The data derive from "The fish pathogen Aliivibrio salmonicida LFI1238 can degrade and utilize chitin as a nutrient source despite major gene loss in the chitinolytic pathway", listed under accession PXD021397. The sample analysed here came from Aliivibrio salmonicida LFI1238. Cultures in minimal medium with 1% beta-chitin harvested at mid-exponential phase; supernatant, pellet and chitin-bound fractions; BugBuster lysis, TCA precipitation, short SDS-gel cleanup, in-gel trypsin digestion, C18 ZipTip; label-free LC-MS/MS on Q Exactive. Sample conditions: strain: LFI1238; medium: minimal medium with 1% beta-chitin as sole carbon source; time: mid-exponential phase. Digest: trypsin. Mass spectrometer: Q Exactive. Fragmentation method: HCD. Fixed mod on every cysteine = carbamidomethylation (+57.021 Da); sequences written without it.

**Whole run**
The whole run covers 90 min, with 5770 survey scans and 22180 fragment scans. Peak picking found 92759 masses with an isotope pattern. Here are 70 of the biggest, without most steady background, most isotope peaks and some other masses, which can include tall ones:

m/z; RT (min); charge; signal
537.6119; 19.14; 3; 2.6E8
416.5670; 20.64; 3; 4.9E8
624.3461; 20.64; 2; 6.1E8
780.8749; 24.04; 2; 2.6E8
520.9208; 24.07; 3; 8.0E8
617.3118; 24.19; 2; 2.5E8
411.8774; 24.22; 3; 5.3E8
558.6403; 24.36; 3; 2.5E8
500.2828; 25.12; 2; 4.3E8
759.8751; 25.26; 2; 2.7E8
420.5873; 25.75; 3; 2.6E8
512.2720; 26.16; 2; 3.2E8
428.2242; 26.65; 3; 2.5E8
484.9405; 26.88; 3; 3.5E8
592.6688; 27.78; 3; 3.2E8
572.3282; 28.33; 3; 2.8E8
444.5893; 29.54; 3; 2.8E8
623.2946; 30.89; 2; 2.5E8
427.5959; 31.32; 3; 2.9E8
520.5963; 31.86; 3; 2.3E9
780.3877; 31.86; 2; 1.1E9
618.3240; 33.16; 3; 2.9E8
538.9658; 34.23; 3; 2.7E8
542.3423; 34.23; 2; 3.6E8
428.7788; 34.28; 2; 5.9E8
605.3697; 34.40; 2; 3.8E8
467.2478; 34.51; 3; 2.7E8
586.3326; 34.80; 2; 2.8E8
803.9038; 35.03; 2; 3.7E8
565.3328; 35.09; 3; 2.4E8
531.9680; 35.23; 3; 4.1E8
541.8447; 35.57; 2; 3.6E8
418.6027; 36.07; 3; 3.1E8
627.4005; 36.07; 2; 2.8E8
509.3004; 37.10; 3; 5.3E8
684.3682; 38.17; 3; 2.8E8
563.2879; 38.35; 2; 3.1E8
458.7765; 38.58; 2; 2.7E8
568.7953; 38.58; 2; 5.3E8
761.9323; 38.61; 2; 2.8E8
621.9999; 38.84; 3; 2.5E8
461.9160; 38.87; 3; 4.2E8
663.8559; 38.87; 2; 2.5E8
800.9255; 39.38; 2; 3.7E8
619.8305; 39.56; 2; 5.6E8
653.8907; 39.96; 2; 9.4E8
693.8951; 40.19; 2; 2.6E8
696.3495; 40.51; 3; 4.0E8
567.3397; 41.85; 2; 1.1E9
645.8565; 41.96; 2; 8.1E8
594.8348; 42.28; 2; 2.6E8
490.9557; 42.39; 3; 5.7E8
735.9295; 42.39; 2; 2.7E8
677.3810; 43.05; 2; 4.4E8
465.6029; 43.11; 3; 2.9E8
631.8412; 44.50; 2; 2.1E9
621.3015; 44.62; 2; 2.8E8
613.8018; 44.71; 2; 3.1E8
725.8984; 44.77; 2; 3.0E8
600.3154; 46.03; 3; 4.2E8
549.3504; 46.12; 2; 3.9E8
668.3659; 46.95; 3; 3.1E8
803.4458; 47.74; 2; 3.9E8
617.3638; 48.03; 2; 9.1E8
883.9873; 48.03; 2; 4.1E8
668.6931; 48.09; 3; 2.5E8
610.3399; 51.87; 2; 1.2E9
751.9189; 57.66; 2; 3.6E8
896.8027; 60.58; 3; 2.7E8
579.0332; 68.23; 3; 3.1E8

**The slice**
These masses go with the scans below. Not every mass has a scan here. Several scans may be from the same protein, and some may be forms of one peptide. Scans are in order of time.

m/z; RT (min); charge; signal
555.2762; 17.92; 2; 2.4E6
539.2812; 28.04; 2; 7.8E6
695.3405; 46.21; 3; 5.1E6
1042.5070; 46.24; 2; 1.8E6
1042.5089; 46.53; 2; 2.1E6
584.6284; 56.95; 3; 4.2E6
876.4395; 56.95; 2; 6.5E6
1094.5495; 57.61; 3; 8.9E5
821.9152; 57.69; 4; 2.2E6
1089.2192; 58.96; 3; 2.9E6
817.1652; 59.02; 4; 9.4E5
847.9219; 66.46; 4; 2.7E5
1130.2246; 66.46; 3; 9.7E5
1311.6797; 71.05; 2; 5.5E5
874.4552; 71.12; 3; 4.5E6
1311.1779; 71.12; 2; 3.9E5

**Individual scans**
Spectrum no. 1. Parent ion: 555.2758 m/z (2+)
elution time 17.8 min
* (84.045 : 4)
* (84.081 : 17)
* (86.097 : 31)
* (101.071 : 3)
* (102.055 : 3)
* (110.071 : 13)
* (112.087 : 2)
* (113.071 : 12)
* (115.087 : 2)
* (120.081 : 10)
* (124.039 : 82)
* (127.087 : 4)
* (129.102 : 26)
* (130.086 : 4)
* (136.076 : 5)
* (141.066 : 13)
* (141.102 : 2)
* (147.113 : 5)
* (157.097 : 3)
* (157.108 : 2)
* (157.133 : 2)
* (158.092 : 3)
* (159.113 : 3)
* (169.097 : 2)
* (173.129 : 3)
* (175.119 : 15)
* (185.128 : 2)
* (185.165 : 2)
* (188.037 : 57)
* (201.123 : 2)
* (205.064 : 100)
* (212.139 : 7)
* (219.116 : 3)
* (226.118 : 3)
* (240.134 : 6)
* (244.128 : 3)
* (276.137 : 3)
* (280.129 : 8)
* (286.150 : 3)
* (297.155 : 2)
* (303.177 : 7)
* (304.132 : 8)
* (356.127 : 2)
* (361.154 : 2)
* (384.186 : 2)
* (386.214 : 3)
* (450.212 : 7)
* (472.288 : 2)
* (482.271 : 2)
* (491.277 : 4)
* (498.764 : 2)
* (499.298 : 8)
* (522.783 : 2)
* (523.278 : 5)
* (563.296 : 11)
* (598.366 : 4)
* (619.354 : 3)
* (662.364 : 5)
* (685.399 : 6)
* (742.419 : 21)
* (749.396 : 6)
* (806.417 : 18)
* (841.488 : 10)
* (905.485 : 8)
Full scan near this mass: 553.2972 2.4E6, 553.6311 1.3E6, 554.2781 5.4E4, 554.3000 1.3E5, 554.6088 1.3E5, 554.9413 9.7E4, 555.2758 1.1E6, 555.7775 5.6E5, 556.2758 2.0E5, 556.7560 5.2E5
Candidate: GM(+15.99)VGSVLM(+15.99)QR [0.99]
Fragment matches: 175.12 is y_1 +R; 303.18 is y_2 +Q; 450.21 is y_3 +M(+15.99); 563.30 is y_4 +L; 662.36 is y_5 +V; 749.40 is y_6 +S; 806.42 is y_7 +G; 905.49 is y_8 +V; 205.06 is b_2 +GM(+15.99); 304.13 is b_3 +V; 361.15 is b_4 +G; 157.11 is y_1-H2O; 158.09 is y_1-NH3; 286.15 is y_2-NH3; 386.21 is y_3-CH4SO; 499.30 is y_4-CH4SO; 598.37 is y_5-CH4SO; 685.40 is y_6-CH4SO; 742.42 is y_7-CH4SO; 841.49 is y_8-CH4SO; 141.07 is b_2-CH4SO; 240.13 is b_3-CH4SO; 297.16 is b_4-CH4SO; 384.19 is b_5-CH4SO; 276.14 is a_3; 523.28 is p-CH4SO++; 226.12 is internal VGS-H2O; 244.13 is internal VGS; 84.05 is Q-NH3 immonium; 86.10 is L/I immonium; 101.07 is Q immonium; 112.09 is R-NH3 immonium

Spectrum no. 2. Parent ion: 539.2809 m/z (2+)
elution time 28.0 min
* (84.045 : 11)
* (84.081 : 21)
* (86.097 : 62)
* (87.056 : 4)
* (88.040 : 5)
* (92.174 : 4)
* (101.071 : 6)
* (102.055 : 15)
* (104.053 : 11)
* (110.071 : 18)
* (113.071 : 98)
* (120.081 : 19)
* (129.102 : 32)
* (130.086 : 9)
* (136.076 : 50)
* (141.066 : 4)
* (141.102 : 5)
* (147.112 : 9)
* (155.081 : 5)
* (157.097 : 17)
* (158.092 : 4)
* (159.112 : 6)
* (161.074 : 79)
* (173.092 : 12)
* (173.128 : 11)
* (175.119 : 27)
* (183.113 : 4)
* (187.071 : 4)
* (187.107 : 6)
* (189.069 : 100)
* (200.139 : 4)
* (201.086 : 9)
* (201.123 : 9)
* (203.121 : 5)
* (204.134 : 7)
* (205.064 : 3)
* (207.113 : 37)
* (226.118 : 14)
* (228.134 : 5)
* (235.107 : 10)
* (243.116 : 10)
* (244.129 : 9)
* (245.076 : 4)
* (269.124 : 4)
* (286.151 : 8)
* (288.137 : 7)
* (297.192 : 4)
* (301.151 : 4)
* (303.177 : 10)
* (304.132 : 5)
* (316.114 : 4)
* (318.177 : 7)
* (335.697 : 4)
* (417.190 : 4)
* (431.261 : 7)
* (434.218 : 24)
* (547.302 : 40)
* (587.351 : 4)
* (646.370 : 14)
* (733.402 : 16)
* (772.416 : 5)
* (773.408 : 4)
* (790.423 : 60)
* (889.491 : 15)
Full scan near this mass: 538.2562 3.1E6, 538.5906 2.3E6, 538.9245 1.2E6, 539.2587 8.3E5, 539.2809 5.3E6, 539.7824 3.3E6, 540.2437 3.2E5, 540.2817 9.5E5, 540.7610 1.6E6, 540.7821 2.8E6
Candidate: GMVGSVLMQR [0.99]
Fragment matches: 175.12 is y_1 +R; 303.18 is y_2 +Q; 434.22 is y_3 +M; 547.30 is y_4 +L; 646.37 is y_5 +V; 733.40 is y_6 +S; 790.42 is y_7 +G; 889.49 is y_8 +V; 189.07 is b_2 +GM; 288.14 is b_3 +V; 158.09 is y_1-NH3; 286.15 is y_2-NH3; 417.19 is y_3-NH3; 772.42 is y_7-H2O; 161.07 is a_2; 129.10 is internal VG-CO; 157.10 is internal VG; 159.11 is internal SV-CO; 187.11 is internal SV; 226.12 is internal VGS-H2O; 244.13 is internal VGS; 84.05 is Q-NH3 immonium; 86.10 is L/I immonium; 101.07 is Q immonium; 104.05 is M immonium

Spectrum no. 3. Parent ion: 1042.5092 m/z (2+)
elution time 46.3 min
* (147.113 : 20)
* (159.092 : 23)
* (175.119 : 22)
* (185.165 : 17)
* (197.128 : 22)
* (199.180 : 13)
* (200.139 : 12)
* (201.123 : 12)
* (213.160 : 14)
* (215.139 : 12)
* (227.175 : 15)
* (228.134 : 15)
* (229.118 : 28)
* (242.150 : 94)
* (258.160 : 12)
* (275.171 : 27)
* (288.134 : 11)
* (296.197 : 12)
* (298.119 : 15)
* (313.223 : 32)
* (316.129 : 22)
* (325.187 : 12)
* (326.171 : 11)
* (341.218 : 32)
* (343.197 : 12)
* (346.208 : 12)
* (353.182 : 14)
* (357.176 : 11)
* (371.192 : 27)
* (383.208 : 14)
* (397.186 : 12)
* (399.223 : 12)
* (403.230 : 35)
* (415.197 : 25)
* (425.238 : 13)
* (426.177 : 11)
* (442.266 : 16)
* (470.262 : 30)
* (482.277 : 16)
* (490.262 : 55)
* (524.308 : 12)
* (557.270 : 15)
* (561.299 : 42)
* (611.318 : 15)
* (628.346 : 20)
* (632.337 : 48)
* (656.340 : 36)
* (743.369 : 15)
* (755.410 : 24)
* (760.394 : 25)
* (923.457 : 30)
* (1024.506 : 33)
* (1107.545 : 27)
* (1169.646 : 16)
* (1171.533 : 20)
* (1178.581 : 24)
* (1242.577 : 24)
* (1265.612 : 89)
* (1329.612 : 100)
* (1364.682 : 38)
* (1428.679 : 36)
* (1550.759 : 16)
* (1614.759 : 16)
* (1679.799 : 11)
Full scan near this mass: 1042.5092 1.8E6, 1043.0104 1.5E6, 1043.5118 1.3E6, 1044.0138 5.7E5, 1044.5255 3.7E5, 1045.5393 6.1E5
Candidate: AGLVEWVSAM(+15.99)TYQAASGAGAK [0.99]
Fragment matches: 147.11 is y_1 +K; 275.17 is y_3 +GA; 346.21 is y_4 +A; 403.23 is y_5 +G; 490.26 is y_6 +S; 561.30 is y_7 +A; 632.34 is y_8 +A; 760.39 is y_9 +Q; 923.46 is y_10 +Y; 1024.51 is y_11 +T; 1171.53 is y_12 +M(+15.99); 1242.58 is y_13 +A; 1329.61 is y_14 +S; 1428.68 is y_15 +V; 1614.76 is y_16 +W; 242.15 is b_3 +AGL; 341.22 is b_4 +V; 470.26 is b_5 +E; 656.34 is b_6 +W; 755.41 is b_7 +V; 200.14 is y_2-H2O; 201.12 is y_2-NH3; 743.37 is y_9-NH3; 1107.55 is y_12-CH4SO; 1178.58 is y_13-CH4SO; 1265.61 is y_14-CH4SO; 1364.68 is y_15-CH4SO; 1550.76 is y_16-CH4SO; 1679.80 is y_17-CH4SO; 313.22 is a_4; 442.27 is a_5; 628.35 is a_6; 185.17 is internal LV-CO; 213.16 is internal LV; 229.12 is internal VE; 288.13 is internal EW-CO; 298.12 is internal EW-H2O; 316.13 is internal EW; 397.19 is internal VEW-H2O; 399.22 is internal GLVE; 415.20 is internal VEW; 159.09 is W immonium

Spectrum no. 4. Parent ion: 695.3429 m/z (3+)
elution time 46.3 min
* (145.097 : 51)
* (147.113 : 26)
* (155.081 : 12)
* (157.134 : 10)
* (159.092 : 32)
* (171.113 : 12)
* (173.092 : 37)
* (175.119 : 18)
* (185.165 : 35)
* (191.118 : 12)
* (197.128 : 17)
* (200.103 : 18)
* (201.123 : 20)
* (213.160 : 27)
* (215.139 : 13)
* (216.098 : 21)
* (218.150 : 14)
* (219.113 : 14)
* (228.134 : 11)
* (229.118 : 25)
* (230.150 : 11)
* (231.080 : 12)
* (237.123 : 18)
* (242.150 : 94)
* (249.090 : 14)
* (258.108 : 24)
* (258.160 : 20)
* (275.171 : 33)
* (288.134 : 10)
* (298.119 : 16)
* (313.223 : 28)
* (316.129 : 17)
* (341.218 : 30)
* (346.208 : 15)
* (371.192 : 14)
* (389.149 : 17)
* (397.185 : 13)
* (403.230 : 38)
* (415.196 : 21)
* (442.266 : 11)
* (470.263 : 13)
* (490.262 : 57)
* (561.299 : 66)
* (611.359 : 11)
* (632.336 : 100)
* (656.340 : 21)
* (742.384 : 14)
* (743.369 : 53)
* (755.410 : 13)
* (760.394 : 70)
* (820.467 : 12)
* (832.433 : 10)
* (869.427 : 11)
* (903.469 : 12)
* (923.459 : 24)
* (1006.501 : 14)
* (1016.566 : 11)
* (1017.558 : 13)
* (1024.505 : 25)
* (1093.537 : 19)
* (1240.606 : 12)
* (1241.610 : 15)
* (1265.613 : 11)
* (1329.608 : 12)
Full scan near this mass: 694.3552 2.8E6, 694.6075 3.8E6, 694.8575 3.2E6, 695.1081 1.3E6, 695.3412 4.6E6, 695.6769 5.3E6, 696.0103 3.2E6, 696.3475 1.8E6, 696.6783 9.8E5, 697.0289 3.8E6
The same neutral mass as scan 3, at another charge and at about the same time. The peaks in common include scan 3's y_5, y_6, y_7, y_8, y_9, y_10, y_11 and y_14.
Candidate: AGLVEWVSAM(+15.99)TYQAASGAGAK [0.99]
Fragment matches: 147.11 is y_1 +K; 218.15 is y_2 +A; 275.17 is y_3 +G; 346.21 is y_4 +A; 403.23 is y_5 +G; 490.26 is y_6 +S; 561.30 is y_7 +A; 632.34 is y_8 +A; 760.39 is y_9 +Q; 923.46 is y_10 +Y; 1024.51 is y_11 +T; 1329.61 is y_14 +SAM(+15.99); 242.15 is b_3 +AGL; 341.22 is b_4 +V; 470.26 is b_5 +E; 656.34 is b_6 +W; 755.41 is b_7 +V; 201.12 is y_2-NH3; 237.12 is y_6-NH3++; 742.38 is y_9-H2O; 743.37 is y_9-NH3; 1006.50 is y_11-H2O; 1265.61 is y_14-CH4SO; 313.22 is a_4; 442.27 is a_5; 171.11 is internal GL; 185.17 is internal LV-CO; 200.10 is internal QA; 213.16 is internal LV; 216.10 is internal ASG; 229.12 is internal VE; 231.08 is internal M(+15.99)T-H2O; 249.09 is internal M(+15.99)T; 288.13 is internal EW-CO; 298.12 is internal EW-H2O; 316.13 is internal EW; 397.19 is internal VEW-H2O; 415.20 is internal VEW; 159.09 is W immonium

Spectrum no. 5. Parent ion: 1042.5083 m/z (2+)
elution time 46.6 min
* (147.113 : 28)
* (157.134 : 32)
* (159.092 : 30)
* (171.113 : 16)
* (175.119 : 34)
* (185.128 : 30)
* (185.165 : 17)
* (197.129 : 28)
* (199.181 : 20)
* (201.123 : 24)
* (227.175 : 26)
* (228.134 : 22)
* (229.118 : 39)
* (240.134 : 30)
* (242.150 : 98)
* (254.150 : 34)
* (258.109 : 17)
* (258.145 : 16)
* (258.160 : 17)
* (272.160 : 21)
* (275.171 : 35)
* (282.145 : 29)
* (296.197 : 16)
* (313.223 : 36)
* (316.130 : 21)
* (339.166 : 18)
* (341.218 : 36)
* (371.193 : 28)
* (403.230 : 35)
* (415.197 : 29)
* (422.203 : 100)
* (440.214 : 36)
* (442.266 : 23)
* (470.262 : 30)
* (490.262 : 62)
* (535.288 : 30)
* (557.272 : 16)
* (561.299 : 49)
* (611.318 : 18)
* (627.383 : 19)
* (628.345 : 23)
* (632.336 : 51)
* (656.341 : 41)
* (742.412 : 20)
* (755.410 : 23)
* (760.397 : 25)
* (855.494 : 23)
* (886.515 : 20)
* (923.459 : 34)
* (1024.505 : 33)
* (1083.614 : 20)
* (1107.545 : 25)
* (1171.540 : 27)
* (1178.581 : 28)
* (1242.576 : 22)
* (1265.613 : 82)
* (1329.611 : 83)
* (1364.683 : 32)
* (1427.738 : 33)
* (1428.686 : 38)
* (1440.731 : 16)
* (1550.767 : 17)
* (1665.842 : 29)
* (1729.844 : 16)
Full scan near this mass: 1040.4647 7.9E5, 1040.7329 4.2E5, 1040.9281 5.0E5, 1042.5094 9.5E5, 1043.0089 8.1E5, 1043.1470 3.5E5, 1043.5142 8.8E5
The same precursor as scan 3 and at about the same time. Shared peaks include that scan's y_8, y_9, y_10, y_11, y_12, y_13, y_14 and y_15.
Candidate: AGLVEWVSAM(+15.99)TYQAASGAGAK [0.99]
Fragment matches: 147.11 is y_1 +K; 275.17 is y_3 +GA; 403.23 is y_5 +GA; 490.26 is y_6 +S; 561.30 is y_7 +A; 632.34 is y_8 +A; 760.40 is y_9 +Q; 923.46 is y_10 +Y; 1024.51 is y_11 +T; 1171.54 is y_12 +M(+15.99); 1242.58 is y_13 +A; 1329.61 is y_14 +S; 1428.69 is y_15 +V; 242.15 is b_3 +AGL; 341.22 is b_4 +V; 470.26 is b_5 +E; 656.34 is b_6 +W; 755.41 is b_7 +V; 201.12 is y_2-NH3; 258.15 is y_3-NH3; 1107.55 is y_12-CH4SO; 1178.58 is y_13-CH4SO; 1265.61 is y_14-CH4SO; 1364.68 is y_15-CH4SO; 1550.77 is y_16-CH4SO; 313.22 is a_4; 442.27 is a_5; 628.35 is a_6; 171.11 is internal GL; 229.12 is internal VE; 316.13 is internal EW; 415.20 is internal VEW; 159.09 is W immonium

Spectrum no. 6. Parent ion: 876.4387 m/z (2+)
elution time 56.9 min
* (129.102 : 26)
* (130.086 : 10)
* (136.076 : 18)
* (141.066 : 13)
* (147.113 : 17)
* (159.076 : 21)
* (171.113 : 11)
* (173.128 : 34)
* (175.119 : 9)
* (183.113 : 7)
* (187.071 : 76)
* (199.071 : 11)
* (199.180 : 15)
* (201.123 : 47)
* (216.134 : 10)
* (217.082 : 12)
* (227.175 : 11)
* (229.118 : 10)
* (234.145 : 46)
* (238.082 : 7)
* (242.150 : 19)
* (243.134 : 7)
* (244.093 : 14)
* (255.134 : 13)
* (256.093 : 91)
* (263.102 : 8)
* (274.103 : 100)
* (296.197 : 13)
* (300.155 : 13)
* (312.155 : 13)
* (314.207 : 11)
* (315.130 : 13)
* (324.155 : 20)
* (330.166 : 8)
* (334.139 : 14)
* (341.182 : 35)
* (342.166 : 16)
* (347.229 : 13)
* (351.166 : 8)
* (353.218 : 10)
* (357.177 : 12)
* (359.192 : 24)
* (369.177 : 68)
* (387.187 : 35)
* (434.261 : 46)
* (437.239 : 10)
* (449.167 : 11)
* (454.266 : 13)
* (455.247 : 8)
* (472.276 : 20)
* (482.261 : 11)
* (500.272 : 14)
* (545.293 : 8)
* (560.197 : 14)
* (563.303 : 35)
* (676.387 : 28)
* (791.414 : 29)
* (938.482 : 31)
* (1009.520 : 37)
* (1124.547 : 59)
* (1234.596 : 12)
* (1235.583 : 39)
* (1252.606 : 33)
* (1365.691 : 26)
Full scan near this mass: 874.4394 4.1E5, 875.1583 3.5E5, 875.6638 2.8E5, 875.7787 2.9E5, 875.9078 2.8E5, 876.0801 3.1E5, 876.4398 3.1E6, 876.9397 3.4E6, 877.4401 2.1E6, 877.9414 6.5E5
Candidate: GESLLQDAFDIESLSK [0.99]
Fragment matches: 147.11 is y_1 +K; 234.15 is y_2 +S; 347.23 is y_3 +L; 434.26 is y_4 +S; 563.30 is y_5 +E; 676.39 is y_6 +I; 791.41 is y_7 +D; 938.48 is y_8 +F; 1009.52 is y_9 +A; 1124.55 is y_10 +D; 1252.61 is y_11 +Q; 1365.69 is y_12 +L; 187.07 is b_2 +GE; 274.10 is b_3 +S; 387.19 is b_4 +L; 500.27 is b_5 +L; 129.10 is y_1-H2O; 130.09 is y_1-NH3; 216.13 is y_2-H2O; 545.29 is y_5-H2O; 1234.60 is y_11-H2O; 1235.58 is y_11-NH3; 256.09 is b_3-H2O; 369.18 is b_4-H2O; 482.26 is b_5-H2O; 159.08 is a_2; 359.19 is a_4; 472.28 is a_5; 173.13 is internal SL-CO; 183.11 is internal SL-H2O; 199.07 is internal ES-H2O; 199.18 is internal LL-CO; 201.12 is internal SL; 217.08 is internal ES; 227.18 is internal LL; 229.12 is internal DI; 242.15 is internal LQ; 243.13 is internal IE; 244.09 is internal QD; 263.10 is internal FD; 296.20 is internal SLL-H2O; 312.16 is internal ESL-H2O; 314.21 is internal SLL; 315.13 is internal QDA; 330.17 is internal ESL; 334.14 is internal DAF; 357.18 is internal LQD; 449.17 is internal DAFD

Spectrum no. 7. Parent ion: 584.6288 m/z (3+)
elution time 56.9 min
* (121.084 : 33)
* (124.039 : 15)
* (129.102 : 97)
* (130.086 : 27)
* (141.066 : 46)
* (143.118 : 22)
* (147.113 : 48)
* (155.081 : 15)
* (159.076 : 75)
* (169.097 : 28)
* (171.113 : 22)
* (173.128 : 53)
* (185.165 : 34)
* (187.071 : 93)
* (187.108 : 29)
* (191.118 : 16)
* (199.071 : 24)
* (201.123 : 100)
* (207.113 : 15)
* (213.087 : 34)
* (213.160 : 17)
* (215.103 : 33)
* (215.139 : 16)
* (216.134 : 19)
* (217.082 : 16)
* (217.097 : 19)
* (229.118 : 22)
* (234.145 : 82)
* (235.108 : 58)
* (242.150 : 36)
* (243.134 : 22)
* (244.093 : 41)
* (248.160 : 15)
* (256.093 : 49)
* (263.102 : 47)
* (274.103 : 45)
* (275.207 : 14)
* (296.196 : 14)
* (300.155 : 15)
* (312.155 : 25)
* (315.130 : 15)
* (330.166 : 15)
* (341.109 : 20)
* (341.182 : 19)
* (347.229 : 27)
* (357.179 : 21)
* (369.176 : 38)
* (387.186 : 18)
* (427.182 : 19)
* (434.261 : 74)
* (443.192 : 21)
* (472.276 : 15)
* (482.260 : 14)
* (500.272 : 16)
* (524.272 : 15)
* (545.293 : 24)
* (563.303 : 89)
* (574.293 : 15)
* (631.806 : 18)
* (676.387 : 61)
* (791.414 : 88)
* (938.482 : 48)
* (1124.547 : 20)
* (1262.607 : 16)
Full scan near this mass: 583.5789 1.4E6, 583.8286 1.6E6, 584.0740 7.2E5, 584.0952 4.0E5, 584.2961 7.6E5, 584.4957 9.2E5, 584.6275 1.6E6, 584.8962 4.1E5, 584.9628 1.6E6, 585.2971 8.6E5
The same neutral mass as scan 6, at another charge and at about the same time. Shared peaks include scan 6's y_2, y_3, y_4, y_5, y_6, y_7, y_8 and y_10.
Candidate: GESLLQDAFDIESLSK [0.99]
Fragment matches: 147.11 is y_1 +K; 234.15 is y_2 +S; 347.23 is y_3 +L; 434.26 is y_4 +S; 563.30 is y_5 +E; 676.39 is y_6 +I; 791.41 is y_7 +D; 938.48 is y_8 +F; 1124.55 is y_10 +DA; 187.07 is b_2 +GE; 274.10 is b_3 +S; 387.19 is b_4 +L; 500.27 is b_5 +L; 129.10 is y_1-H2O; 130.09 is y_1-NH3; 216.13 is y_2-H2O; 545.29 is y_5-H2O; 256.09 is b_3-H2O; 369.18 is b_4-H2O; 482.26 is b_5-H2O; 159.08 is a_2; 472.28 is a_5; 173.13 is internal SL-CO; 199.07 is internal ES-H2O; 201.12 is internal SL; 215.14 is internal IE-CO; 217.08 is internal ES; 229.12 is internal DI; 235.11 is internal FD-CO; 242.15 is internal LQ; 243.13 is internal IE; 244.09 is internal QD; 263.10 is internal FD; 312.16 is internal ESL-H2O; 315.13 is internal QDA; 330.17 is internal ESL; 357.18 is internal LQD

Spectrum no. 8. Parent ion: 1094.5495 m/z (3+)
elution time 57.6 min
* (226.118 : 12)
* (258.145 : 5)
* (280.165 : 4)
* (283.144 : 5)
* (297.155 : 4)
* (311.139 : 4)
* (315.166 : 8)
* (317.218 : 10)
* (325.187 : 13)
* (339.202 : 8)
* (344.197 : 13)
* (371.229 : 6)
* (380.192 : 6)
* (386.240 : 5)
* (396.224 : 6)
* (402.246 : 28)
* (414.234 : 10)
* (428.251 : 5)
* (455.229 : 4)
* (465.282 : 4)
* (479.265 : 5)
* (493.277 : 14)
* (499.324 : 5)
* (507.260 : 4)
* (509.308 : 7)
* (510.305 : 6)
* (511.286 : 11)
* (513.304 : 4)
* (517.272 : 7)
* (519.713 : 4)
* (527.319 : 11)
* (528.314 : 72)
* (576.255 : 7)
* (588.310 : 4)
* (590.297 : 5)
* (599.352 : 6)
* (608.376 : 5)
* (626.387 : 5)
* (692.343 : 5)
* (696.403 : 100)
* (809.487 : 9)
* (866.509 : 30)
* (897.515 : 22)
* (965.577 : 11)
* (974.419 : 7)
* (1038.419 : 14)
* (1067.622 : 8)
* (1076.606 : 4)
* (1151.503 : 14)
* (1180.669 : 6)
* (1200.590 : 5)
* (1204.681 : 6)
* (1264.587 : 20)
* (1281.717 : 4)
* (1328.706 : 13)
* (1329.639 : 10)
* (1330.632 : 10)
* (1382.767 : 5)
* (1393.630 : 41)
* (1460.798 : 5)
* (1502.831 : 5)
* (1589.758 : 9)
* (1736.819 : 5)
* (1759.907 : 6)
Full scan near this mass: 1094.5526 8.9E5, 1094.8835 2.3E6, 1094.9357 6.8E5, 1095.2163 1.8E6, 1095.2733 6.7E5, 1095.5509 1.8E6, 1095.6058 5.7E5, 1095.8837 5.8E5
Candidate: M(+15.99)VEERDFDLIEPVFYTTSQVGIPAPNLGK [0.99]
Fragment matches: 317.22 is y_3 +LGK; 528.31 is y_5 +PN; 599.35 is y_6 +A; 696.40 is y_7 +P; 809.49 is y_8 +I; 866.51 is y_9 +G; 965.58 is y_10 +V; 1180.67 is y_12 +SQ; 1281.72 is y_13 +T; 1382.77 is y_14 +T; 1038.42 is b_8; 519.71 is b_8++; 1151.50 is b_9 +L; 576.26 is b_9++; 1264.59 is b_10 +I; 1393.63 is b_11 +E; 1589.76 is b_13 +PV; 1736.82 is b_14 +F; 414.23 is y_4-NH3; 511.29 is y_5-NH3; 1076.61 is y_11-NH3; 974.42 is b_8-CH4SO; 1200.59 is b_10-CH4SO; 1329.64 is b_11-CH4SO; 283.14 is internal FY-CO; 297.16 is internal SQV-H2O; 311.14 is internal FY; 315.17 is internal SQV; 325.19 is internal PNL; 339.20 is internal GIPA; 344.20 is internal PVF; 380.19 is internal PAPN; 396.22 is internal APNL; 493.28 is internal PAPNL; 507.26 is internal PVFY; 1330.63 is b_11-CH4SO 13C
Likely also present: IVTGVGVPQITAISDAAEVANAHGIPVIADGGIR (3+, m/z 1094.60): 371.23 is b_4; 402.25 is y_4; 517.27 is y_5; 527.32 is b_6; 588.31 is y_6; 626.39 is b_7; 897.52 is y_9; 1067.62 is y_11; 1204.68 is y_12; 1460.80 is y_15

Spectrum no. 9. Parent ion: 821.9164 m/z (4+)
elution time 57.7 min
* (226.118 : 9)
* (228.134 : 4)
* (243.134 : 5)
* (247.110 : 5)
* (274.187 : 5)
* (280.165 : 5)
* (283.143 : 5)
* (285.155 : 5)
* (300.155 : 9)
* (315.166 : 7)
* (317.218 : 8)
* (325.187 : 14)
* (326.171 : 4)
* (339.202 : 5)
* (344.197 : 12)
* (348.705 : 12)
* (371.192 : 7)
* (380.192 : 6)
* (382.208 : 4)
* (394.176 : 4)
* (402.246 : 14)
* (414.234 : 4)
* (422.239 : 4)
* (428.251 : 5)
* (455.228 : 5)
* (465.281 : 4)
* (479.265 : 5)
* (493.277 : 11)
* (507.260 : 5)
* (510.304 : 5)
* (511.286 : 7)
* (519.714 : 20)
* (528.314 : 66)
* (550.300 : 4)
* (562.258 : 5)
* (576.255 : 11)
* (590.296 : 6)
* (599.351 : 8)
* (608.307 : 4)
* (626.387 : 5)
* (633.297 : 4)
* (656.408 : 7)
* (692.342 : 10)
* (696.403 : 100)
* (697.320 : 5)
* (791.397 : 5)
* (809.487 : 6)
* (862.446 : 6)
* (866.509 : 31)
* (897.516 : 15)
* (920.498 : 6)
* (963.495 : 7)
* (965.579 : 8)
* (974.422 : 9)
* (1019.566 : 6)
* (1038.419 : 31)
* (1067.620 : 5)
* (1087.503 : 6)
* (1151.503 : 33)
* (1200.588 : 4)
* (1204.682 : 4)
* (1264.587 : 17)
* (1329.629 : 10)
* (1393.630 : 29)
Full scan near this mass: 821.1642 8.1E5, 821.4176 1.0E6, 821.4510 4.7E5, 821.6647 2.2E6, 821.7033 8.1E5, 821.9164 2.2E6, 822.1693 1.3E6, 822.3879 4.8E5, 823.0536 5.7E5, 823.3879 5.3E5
Candidate: M(+15.99)VEERDFDLIEPVFYTTSQVGIPAPNLGK selected as M+3 [0.85]
Fragment matches: 317.22 is y_3 +LGK; 528.31 is y_5 +PN; 599.35 is y_6 +A; 696.40 is y_7 +P; 348.71 is y_7++; 809.49 is y_8 +I; 866.51 is y_9 +G; 965.58 is y_10 +V; 247.11 is b_2 +M(+15.99)V; 1038.42 is b_8; 519.71 is b_8++; 1151.50 is b_9 +L; 576.26 is b_9++; 1264.59 is b_10 +I; 1393.63 is b_11 +E; 697.32 is b_11++; 414.23 is y_4-NH3; 511.29 is y_5-NH3; 974.42 is b_8-CH4SO; 1087.50 is b_9-CH4SO; 1200.59 is b_10-CH4SO; 1329.63 is b_11-CH4SO; 228.13 is internal QV; 243.13 is internal IE; 285.16 is internal QVG; 315.17 is internal SQV; 325.19 is internal PNL; 326.17 is internal EPV; 339.20 is internal GIPA; 344.20 is internal PVF; 380.19 is internal PAPN; 382.21 is internal PNLG; 493.28 is internal PAPNL; 507.26 is internal PVFY; 550.30 is internal PAPNLG; 608.31 is internal PVFYT

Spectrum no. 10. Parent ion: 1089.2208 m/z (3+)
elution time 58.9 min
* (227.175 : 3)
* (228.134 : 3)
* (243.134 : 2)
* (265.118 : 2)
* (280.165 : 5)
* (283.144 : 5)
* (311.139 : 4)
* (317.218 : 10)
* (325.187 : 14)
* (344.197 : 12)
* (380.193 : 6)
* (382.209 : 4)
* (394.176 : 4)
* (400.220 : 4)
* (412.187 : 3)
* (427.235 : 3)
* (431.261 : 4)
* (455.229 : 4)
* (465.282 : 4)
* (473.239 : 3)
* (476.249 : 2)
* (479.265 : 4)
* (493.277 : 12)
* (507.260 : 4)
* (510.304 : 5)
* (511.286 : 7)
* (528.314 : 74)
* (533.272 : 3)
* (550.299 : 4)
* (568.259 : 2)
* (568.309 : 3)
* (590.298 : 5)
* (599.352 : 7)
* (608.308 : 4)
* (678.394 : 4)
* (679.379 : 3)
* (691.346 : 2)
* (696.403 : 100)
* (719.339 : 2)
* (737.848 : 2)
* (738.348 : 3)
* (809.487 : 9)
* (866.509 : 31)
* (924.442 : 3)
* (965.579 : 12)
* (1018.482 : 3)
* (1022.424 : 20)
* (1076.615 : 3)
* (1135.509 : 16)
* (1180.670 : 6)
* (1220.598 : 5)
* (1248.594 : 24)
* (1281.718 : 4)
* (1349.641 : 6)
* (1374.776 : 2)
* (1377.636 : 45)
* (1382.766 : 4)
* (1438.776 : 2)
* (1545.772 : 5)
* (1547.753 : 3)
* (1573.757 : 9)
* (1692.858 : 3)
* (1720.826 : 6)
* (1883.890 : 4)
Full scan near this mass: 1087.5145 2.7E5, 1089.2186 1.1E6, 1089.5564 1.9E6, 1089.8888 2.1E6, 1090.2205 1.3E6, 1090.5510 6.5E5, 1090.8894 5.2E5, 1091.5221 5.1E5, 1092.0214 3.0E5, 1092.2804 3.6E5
Compared with scan 8, the neutral mass is about 15.99 Da lighter. Recurring here: that scan's y_6, y_7, y_8, y_9, y_10, y_12, y_13 and y_14. Moved by the same mass, divided by the ion's charge: that scan's b_8 to 1022.42, b_9 to 1135.51, b_9++ to 568.26, b_10 to 1248.59, b_11 to 1377.64.
Candidate: MVEERDFDLIEPVFYTTSQVGIPAPNLGK [0.99]
Fragment matches: 317.22 is y_3 +LGK; 431.26 is y_4 +N; 528.31 is y_5 +P; 599.35 is y_6 +A; 696.40 is y_7 +P; 809.49 is y_8 +I; 866.51 is y_9 +G; 965.58 is y_10 +V; 1180.67 is y_12 +SQ; 1281.72 is y_13 +T; 1382.77 is y_14 +T; 1022.42 is b_8; 1135.51 is b_9 +L; 568.26 is b_9++; 1248.59 is b_10 +I; 1377.64 is b_11 +E; 737.85 is b_12++ +P; 1573.76 is b_13 +V; 1720.83 is b_14 +F; 1883.89 is b_15 +Y; 511.29 is y_5-NH3; 679.38 is y_7-NH3; 1076.62 is y_11-NH3; 1220.60 is a_10; 1349.64 is a_11; 1545.77 is a_13; 227.18 is internal LI; 228.13 is internal QV; 243.13 is internal IE; 265.12 is internal YT; 283.14 is internal FY-CO; 311.14 is internal FY; 325.19 is internal PNL; 344.20 is internal PVF; 380.19 is internal PAPN; 382.21 is internal PNLG; 394.18 is internal FYT-H2O; 412.19 is internal FYT; 473.24 is internal EPVF; 493.28 is internal PAPNL; 507.26 is internal PVFY; 550.30 is internal PAPNLG; 608.31 is internal PVFYT; 738.35 is b_12++ 13C

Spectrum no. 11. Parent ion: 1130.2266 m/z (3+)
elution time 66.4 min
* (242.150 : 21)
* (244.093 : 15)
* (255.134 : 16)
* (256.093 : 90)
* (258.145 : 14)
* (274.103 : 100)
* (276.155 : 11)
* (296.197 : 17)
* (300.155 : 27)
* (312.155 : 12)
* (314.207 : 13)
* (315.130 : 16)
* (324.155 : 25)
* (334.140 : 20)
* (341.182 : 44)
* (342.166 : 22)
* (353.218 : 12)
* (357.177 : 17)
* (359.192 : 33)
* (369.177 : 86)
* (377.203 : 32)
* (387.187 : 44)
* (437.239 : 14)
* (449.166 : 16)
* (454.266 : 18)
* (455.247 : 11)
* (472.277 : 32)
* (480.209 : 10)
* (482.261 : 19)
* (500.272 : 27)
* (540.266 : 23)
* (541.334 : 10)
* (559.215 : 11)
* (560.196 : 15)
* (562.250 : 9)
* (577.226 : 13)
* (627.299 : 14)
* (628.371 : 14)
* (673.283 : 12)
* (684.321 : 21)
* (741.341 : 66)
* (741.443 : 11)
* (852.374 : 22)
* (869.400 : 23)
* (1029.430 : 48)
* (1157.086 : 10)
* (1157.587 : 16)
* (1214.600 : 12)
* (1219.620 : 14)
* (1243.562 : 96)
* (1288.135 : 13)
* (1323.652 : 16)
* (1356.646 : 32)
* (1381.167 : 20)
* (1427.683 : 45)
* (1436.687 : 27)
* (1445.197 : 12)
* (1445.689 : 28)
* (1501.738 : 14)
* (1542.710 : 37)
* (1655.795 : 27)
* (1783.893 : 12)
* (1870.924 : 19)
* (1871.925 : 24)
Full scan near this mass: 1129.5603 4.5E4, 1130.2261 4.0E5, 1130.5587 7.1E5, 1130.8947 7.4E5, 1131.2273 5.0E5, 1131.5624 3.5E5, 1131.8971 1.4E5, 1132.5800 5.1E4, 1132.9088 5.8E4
Compared with scan 7, the neutral mass is about 1636.79 Da heavier. The peaks in common include that scan's b_3, b_4 and b_5. Moved by the same mass: scan 7's y_1 to 1783.89 (y_16 here), y_2 to 1870.92 (y_17 here).
Candidate: GESLLQDAFDIESLSKLDAIITCQGGSYTEK [0.99]
Fragment matches: 276.16 is y_2 +EK; 377.20 is y_3 +T; 540.27 is y_4 +Y; 627.30 is y_5 +S; 684.32 is y_6 +G; 741.34 is y_7 +G; 869.40 is y_8 +Q; 1029.43 is y_9 +C; 1243.56 is y_11 +IT; 1356.65 is y_12 +I; 1427.68 is y_13 +A; 1542.71 is y_14 +D; 1655.80 is y_15 +L; 1783.89 is y_16 +K; 1870.92 is y_17 +S; 1157.09 is y_21++; 1214.60 is y_22++ +D; 1288.14 is y_23++ +F; 1323.65 is y_24++ +A; 1381.17 is y_25++ +D; 1445.20 is y_26++ +Q; 1501.74 is y_27++ +L; 274.10 is b_3 +GES; 387.19 is b_4 +L; 500.27 is b_5 +L; 258.15 is y_2-H2O; 359.19 is y_3-H2O; 852.37 is y_8-NH3; 1436.69 is y_26-NH3++; 256.09 is b_3-H2O; 369.18 is b_4-H2O; 482.26 is b_5-H2O; 472.28 is a_5; 242.15 is internal LQ; 244.09 is internal QD; 296.20 is internal SLL-H2O; 300.16 is internal LDA; 314.21 is internal SLL; 315.13 is internal QDA; 334.14 is internal DAF; 357.18 is internal LQD; 449.17 is internal DAFD; 1157.59 is y_21++ 13C; 1445.69 is y_26++ 13C; 1871.93 is y_17 13C

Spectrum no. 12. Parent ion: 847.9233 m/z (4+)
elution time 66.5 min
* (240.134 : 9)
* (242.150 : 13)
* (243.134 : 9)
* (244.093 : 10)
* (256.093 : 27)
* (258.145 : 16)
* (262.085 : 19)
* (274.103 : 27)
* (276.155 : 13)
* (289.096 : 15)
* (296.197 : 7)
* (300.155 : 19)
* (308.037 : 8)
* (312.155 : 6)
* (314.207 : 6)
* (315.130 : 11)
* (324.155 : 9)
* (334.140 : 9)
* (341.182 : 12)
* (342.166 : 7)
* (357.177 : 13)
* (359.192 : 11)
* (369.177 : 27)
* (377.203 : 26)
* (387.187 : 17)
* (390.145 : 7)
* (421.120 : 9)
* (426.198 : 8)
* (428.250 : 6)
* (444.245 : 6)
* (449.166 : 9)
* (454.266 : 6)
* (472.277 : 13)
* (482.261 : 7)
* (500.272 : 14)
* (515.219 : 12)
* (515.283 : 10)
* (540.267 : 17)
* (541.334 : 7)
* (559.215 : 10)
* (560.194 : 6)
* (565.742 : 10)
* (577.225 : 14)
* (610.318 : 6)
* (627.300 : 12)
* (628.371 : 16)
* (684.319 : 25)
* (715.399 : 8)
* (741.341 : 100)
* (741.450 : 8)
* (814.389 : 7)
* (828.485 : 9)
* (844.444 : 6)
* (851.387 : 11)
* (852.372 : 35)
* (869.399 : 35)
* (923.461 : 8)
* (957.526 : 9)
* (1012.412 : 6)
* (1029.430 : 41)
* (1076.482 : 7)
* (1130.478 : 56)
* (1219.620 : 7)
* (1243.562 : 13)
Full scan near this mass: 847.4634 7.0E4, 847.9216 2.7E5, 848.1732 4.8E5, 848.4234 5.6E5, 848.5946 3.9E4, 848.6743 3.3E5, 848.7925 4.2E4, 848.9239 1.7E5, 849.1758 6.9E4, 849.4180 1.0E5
The same neutral mass as scan 11, in a different charge state and at about the same time. Recurring here: scan 11's y_3, y_4, y_5, y_6, y_7, y_8, y_9 and y_11.
Candidate: GESLLQDAFDIESLSKLDAIITCQGGSYTEK [0.90]
Fragment matches: 276.16 is y_2 +EK; 377.20 is y_3 +T; 540.27 is y_4 +Y; 627.30 is y_5 +S; 684.32 is y_6 +G; 741.34 is y_7 +G; 869.40 is y_8 +Q; 1029.43 is y_9 +C; 515.22 is y_9++; 1130.48 is y_10 +T; 565.74 is y_10++; 1243.56 is y_11 +I; 274.10 is b_3 +GES; 387.19 is b_4 +L; 500.27 is b_5 +L; 814.39 is b_8 +QDA; 1076.48 is b_10 +FD; 258.15 is y_2-H2O; 359.19 is y_3-H2O; 851.39 is y_8-H2O; 852.37 is y_8-NH3; 426.20 is y_8-H2O++; 1012.41 is y_9-NH3; 256.09 is b_3-H2O; 369.18 is b_4-H2O; 482.26 is b_5-H2O; 610.32 is b_6-H2O; 472.28 is a_5; 242.15 is internal LQ; 243.13 is internal IE; 244.09 is internal QD; 262.09 is internal TC; 289.10 is internal CQ; 296.20 is internal SLL-H2O; 300.16 is internal LDA; 314.21 is internal SLL; 315.13 is internal QDA; 334.14 is internal DAF; 357.18 is internal LQD; 390.15 is internal TCQ; 428.25 is internal KLDA; 444.25 is internal SKLD; 449.17 is internal DAFD

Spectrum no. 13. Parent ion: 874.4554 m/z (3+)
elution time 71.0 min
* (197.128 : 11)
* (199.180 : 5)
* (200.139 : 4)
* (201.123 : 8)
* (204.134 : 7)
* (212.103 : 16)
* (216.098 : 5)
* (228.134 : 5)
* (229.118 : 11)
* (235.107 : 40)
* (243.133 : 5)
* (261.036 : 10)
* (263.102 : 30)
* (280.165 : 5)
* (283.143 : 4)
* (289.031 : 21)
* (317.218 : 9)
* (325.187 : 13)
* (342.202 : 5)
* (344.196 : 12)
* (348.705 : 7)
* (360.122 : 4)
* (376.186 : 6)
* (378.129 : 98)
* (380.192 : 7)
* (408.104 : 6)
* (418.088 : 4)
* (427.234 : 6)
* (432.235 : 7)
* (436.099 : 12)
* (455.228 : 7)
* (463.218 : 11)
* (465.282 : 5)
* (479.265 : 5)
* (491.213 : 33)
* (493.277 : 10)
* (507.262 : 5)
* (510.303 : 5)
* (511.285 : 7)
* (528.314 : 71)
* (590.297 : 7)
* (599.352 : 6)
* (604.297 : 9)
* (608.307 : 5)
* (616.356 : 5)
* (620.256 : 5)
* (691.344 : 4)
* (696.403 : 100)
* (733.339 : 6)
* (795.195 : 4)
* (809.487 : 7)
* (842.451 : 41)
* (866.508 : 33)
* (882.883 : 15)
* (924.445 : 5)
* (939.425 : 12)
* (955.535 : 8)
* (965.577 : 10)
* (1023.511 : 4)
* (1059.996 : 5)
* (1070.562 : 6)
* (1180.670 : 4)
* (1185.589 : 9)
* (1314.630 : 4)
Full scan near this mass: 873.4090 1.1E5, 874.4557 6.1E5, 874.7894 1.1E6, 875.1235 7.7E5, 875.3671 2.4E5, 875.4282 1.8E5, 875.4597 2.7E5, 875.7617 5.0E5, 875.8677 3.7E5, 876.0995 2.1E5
Against scan 10, the neutral mass is about 644.30 Da lighter. Recurring here: scan 10's y_3, y_5, y_6, y_7, y_8, y_9, y_10 and y_12. Moved by the same mass: that scan's b_8 to 378.13 (b_3 here), b_9 to 491.21 (b_4 here), b_10 to 604.30 (b_5 here), b_11 to 733.34 (b_6 here).
Candidate: DFDLIEPVFYTTSQVGIPAPNLGK [0.99]
Fragment matches: 204.13 is y_2 +GK; 317.22 is y_3 +L; 528.31 is y_5 +PN; 599.35 is y_6 +A; 696.40 is y_7 +P; 348.71 is y_7++; 809.49 is y_8 +I; 866.51 is y_9 +G; 965.58 is y_10 +V; 1180.67 is y_12 +SQ; 263.10 is b_2 +DF; 378.13 is b_3 +D; 491.21 is b_4 +L; 604.30 is b_5 +I; 733.34 is b_6 +E; 511.29 is y_5-NH3; 360.12 is b_3-H2O; 235.11 is a_2; 463.22 is a_4; 197.13 is internal PV; 200.14 is internal QV-CO; 201.12 is internal DL-CO; 212.10 is internal PN; 216.10 is internal SQ; 228.13 is internal QV; 229.12 is internal DL; 243.13 is internal IE; 325.19 is internal PNL; 342.20 is internal DLI; 344.20 is internal PVF; 376.19 is internal FDL; 380.19 is internal PAPN; 493.28 is internal PAPNL; 507.26 is internal PVFY; 608.31 is internal PVFYT

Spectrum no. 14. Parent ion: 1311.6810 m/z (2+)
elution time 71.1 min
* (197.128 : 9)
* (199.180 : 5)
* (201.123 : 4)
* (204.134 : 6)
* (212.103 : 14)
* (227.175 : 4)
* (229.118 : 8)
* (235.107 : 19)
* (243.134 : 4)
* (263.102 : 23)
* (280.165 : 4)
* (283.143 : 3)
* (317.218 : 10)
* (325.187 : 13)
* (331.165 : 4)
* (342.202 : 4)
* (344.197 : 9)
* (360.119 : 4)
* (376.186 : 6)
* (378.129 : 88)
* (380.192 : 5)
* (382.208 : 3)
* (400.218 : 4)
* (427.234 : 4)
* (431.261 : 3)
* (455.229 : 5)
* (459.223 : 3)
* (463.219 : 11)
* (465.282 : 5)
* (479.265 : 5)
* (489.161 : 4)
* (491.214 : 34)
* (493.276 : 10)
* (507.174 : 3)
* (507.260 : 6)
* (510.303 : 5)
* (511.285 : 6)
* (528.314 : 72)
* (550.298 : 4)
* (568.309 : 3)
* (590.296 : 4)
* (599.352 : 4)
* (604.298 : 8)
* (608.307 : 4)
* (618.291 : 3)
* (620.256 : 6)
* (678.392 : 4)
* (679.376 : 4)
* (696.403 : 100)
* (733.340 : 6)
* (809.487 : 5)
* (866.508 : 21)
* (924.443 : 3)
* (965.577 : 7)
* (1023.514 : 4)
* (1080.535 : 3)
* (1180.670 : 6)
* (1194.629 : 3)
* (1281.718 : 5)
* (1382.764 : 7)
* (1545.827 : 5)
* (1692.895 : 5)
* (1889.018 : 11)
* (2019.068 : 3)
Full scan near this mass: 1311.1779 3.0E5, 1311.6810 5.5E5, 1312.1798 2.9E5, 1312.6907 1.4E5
Candidate: DFDLIEPVFYTTSQVGIPAPNLGK selected as M+1 [0.99]
Fragment matches: 204.13 is y_2 +GK; 317.22 is y_3 +L; 431.26 is y_4 +N; 528.31 is y_5 +P; 599.35 is y_6 +A; 696.40 is y_7 +P; 809.49 is y_8 +I; 866.51 is y_9 +G; 965.58 is y_10 +V; 1180.67 is y_12 +SQ; 1281.72 is y_13 +T; 1382.76 is y_14 +T; 1545.83 is y_15 +Y; 1692.90 is y_16 +F; 1889.02 is y_18 +PV; 263.10 is b_2 +DF; 378.13 is b_3 +D; 491.21 is b_4 +L; 604.30 is b_5 +I; 733.34 is b_6 +E; 511.29 is y_5-NH3; 679.38 is y_7-NH3; 360.12 is b_3-H2O; 235.11 is a_2; 463.22 is a_4; 197.13 is internal PV; 199.18 is internal LI-CO; 201.12 is internal DL-CO; 212.10 is internal PN; 227.18 is internal LI; 229.12 is internal DL; 243.13 is internal IE; 325.19 is internal PNL; 342.20 is internal DLI; 344.20 is internal PVF; 376.19 is internal FDL; 380.19 is internal PAPN; 382.21 is internal PNLG; 493.28 is internal PAPNL; 507.26 is internal PVFY; 550.30 is internal PAPNLG; 608.31 is internal PVFYT

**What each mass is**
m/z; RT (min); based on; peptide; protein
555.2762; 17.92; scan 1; GM(+15.99)VGSVLM(+15.99)QR; asd
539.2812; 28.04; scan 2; GMVGSVLMQR; asd
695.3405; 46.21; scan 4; AGLVEWVSAM(+15.99)TYQAASGAGAK; asd
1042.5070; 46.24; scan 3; AGLVEWVSAM(+15.99)TYQAASGAGAK; asd
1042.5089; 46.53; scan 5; AGLVEWVSAM(+15.99)TYQAASGAGAK; asd
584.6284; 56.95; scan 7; GESLLQDAFDIESLSK; asd
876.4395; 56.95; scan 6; GESLLQDAFDIESLSK; asd
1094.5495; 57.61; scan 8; M(+15.99)VEERDFDLIEPVFYTTSQVGIPAPNLGK; asd
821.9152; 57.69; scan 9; M(+15.99)VEERDFDLIEPVFYTTSQVGIPAPNLGK selected as M+3; asd
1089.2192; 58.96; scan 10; MVEERDFDLIEPVFYTTSQVGIPAPNLGK; asd
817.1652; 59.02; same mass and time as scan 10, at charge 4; MVEERDFDLIEPVFYTTSQVGIPAPNLGK; asd
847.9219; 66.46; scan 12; GESLLQDAFDIESLSKLDAIITCQGGSYTEK; asd
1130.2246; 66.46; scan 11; GESLLQDAFDIESLSKLDAIITCQGGSYTEK; asd
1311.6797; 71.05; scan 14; DFDLIEPVFYTTSQVGIPAPNLGK selected as M+1; asd
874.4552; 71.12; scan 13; DFDLIEPVFYTTSQVGIPAPNLGK; asd
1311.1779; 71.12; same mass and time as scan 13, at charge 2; DFDLIEPVFYTTSQVGIPAPNLGK; asd

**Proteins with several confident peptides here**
- Scans 1, 2, 3, 4, 5, 6, 7, 8, 9, 10, 11, 12, 13 and 14: 6 peptides of Aspartate-semialdehyde dehydrogenase (asd, B6EIH6). These scans cover residues 10-79 and 149-169 of its 371 residues.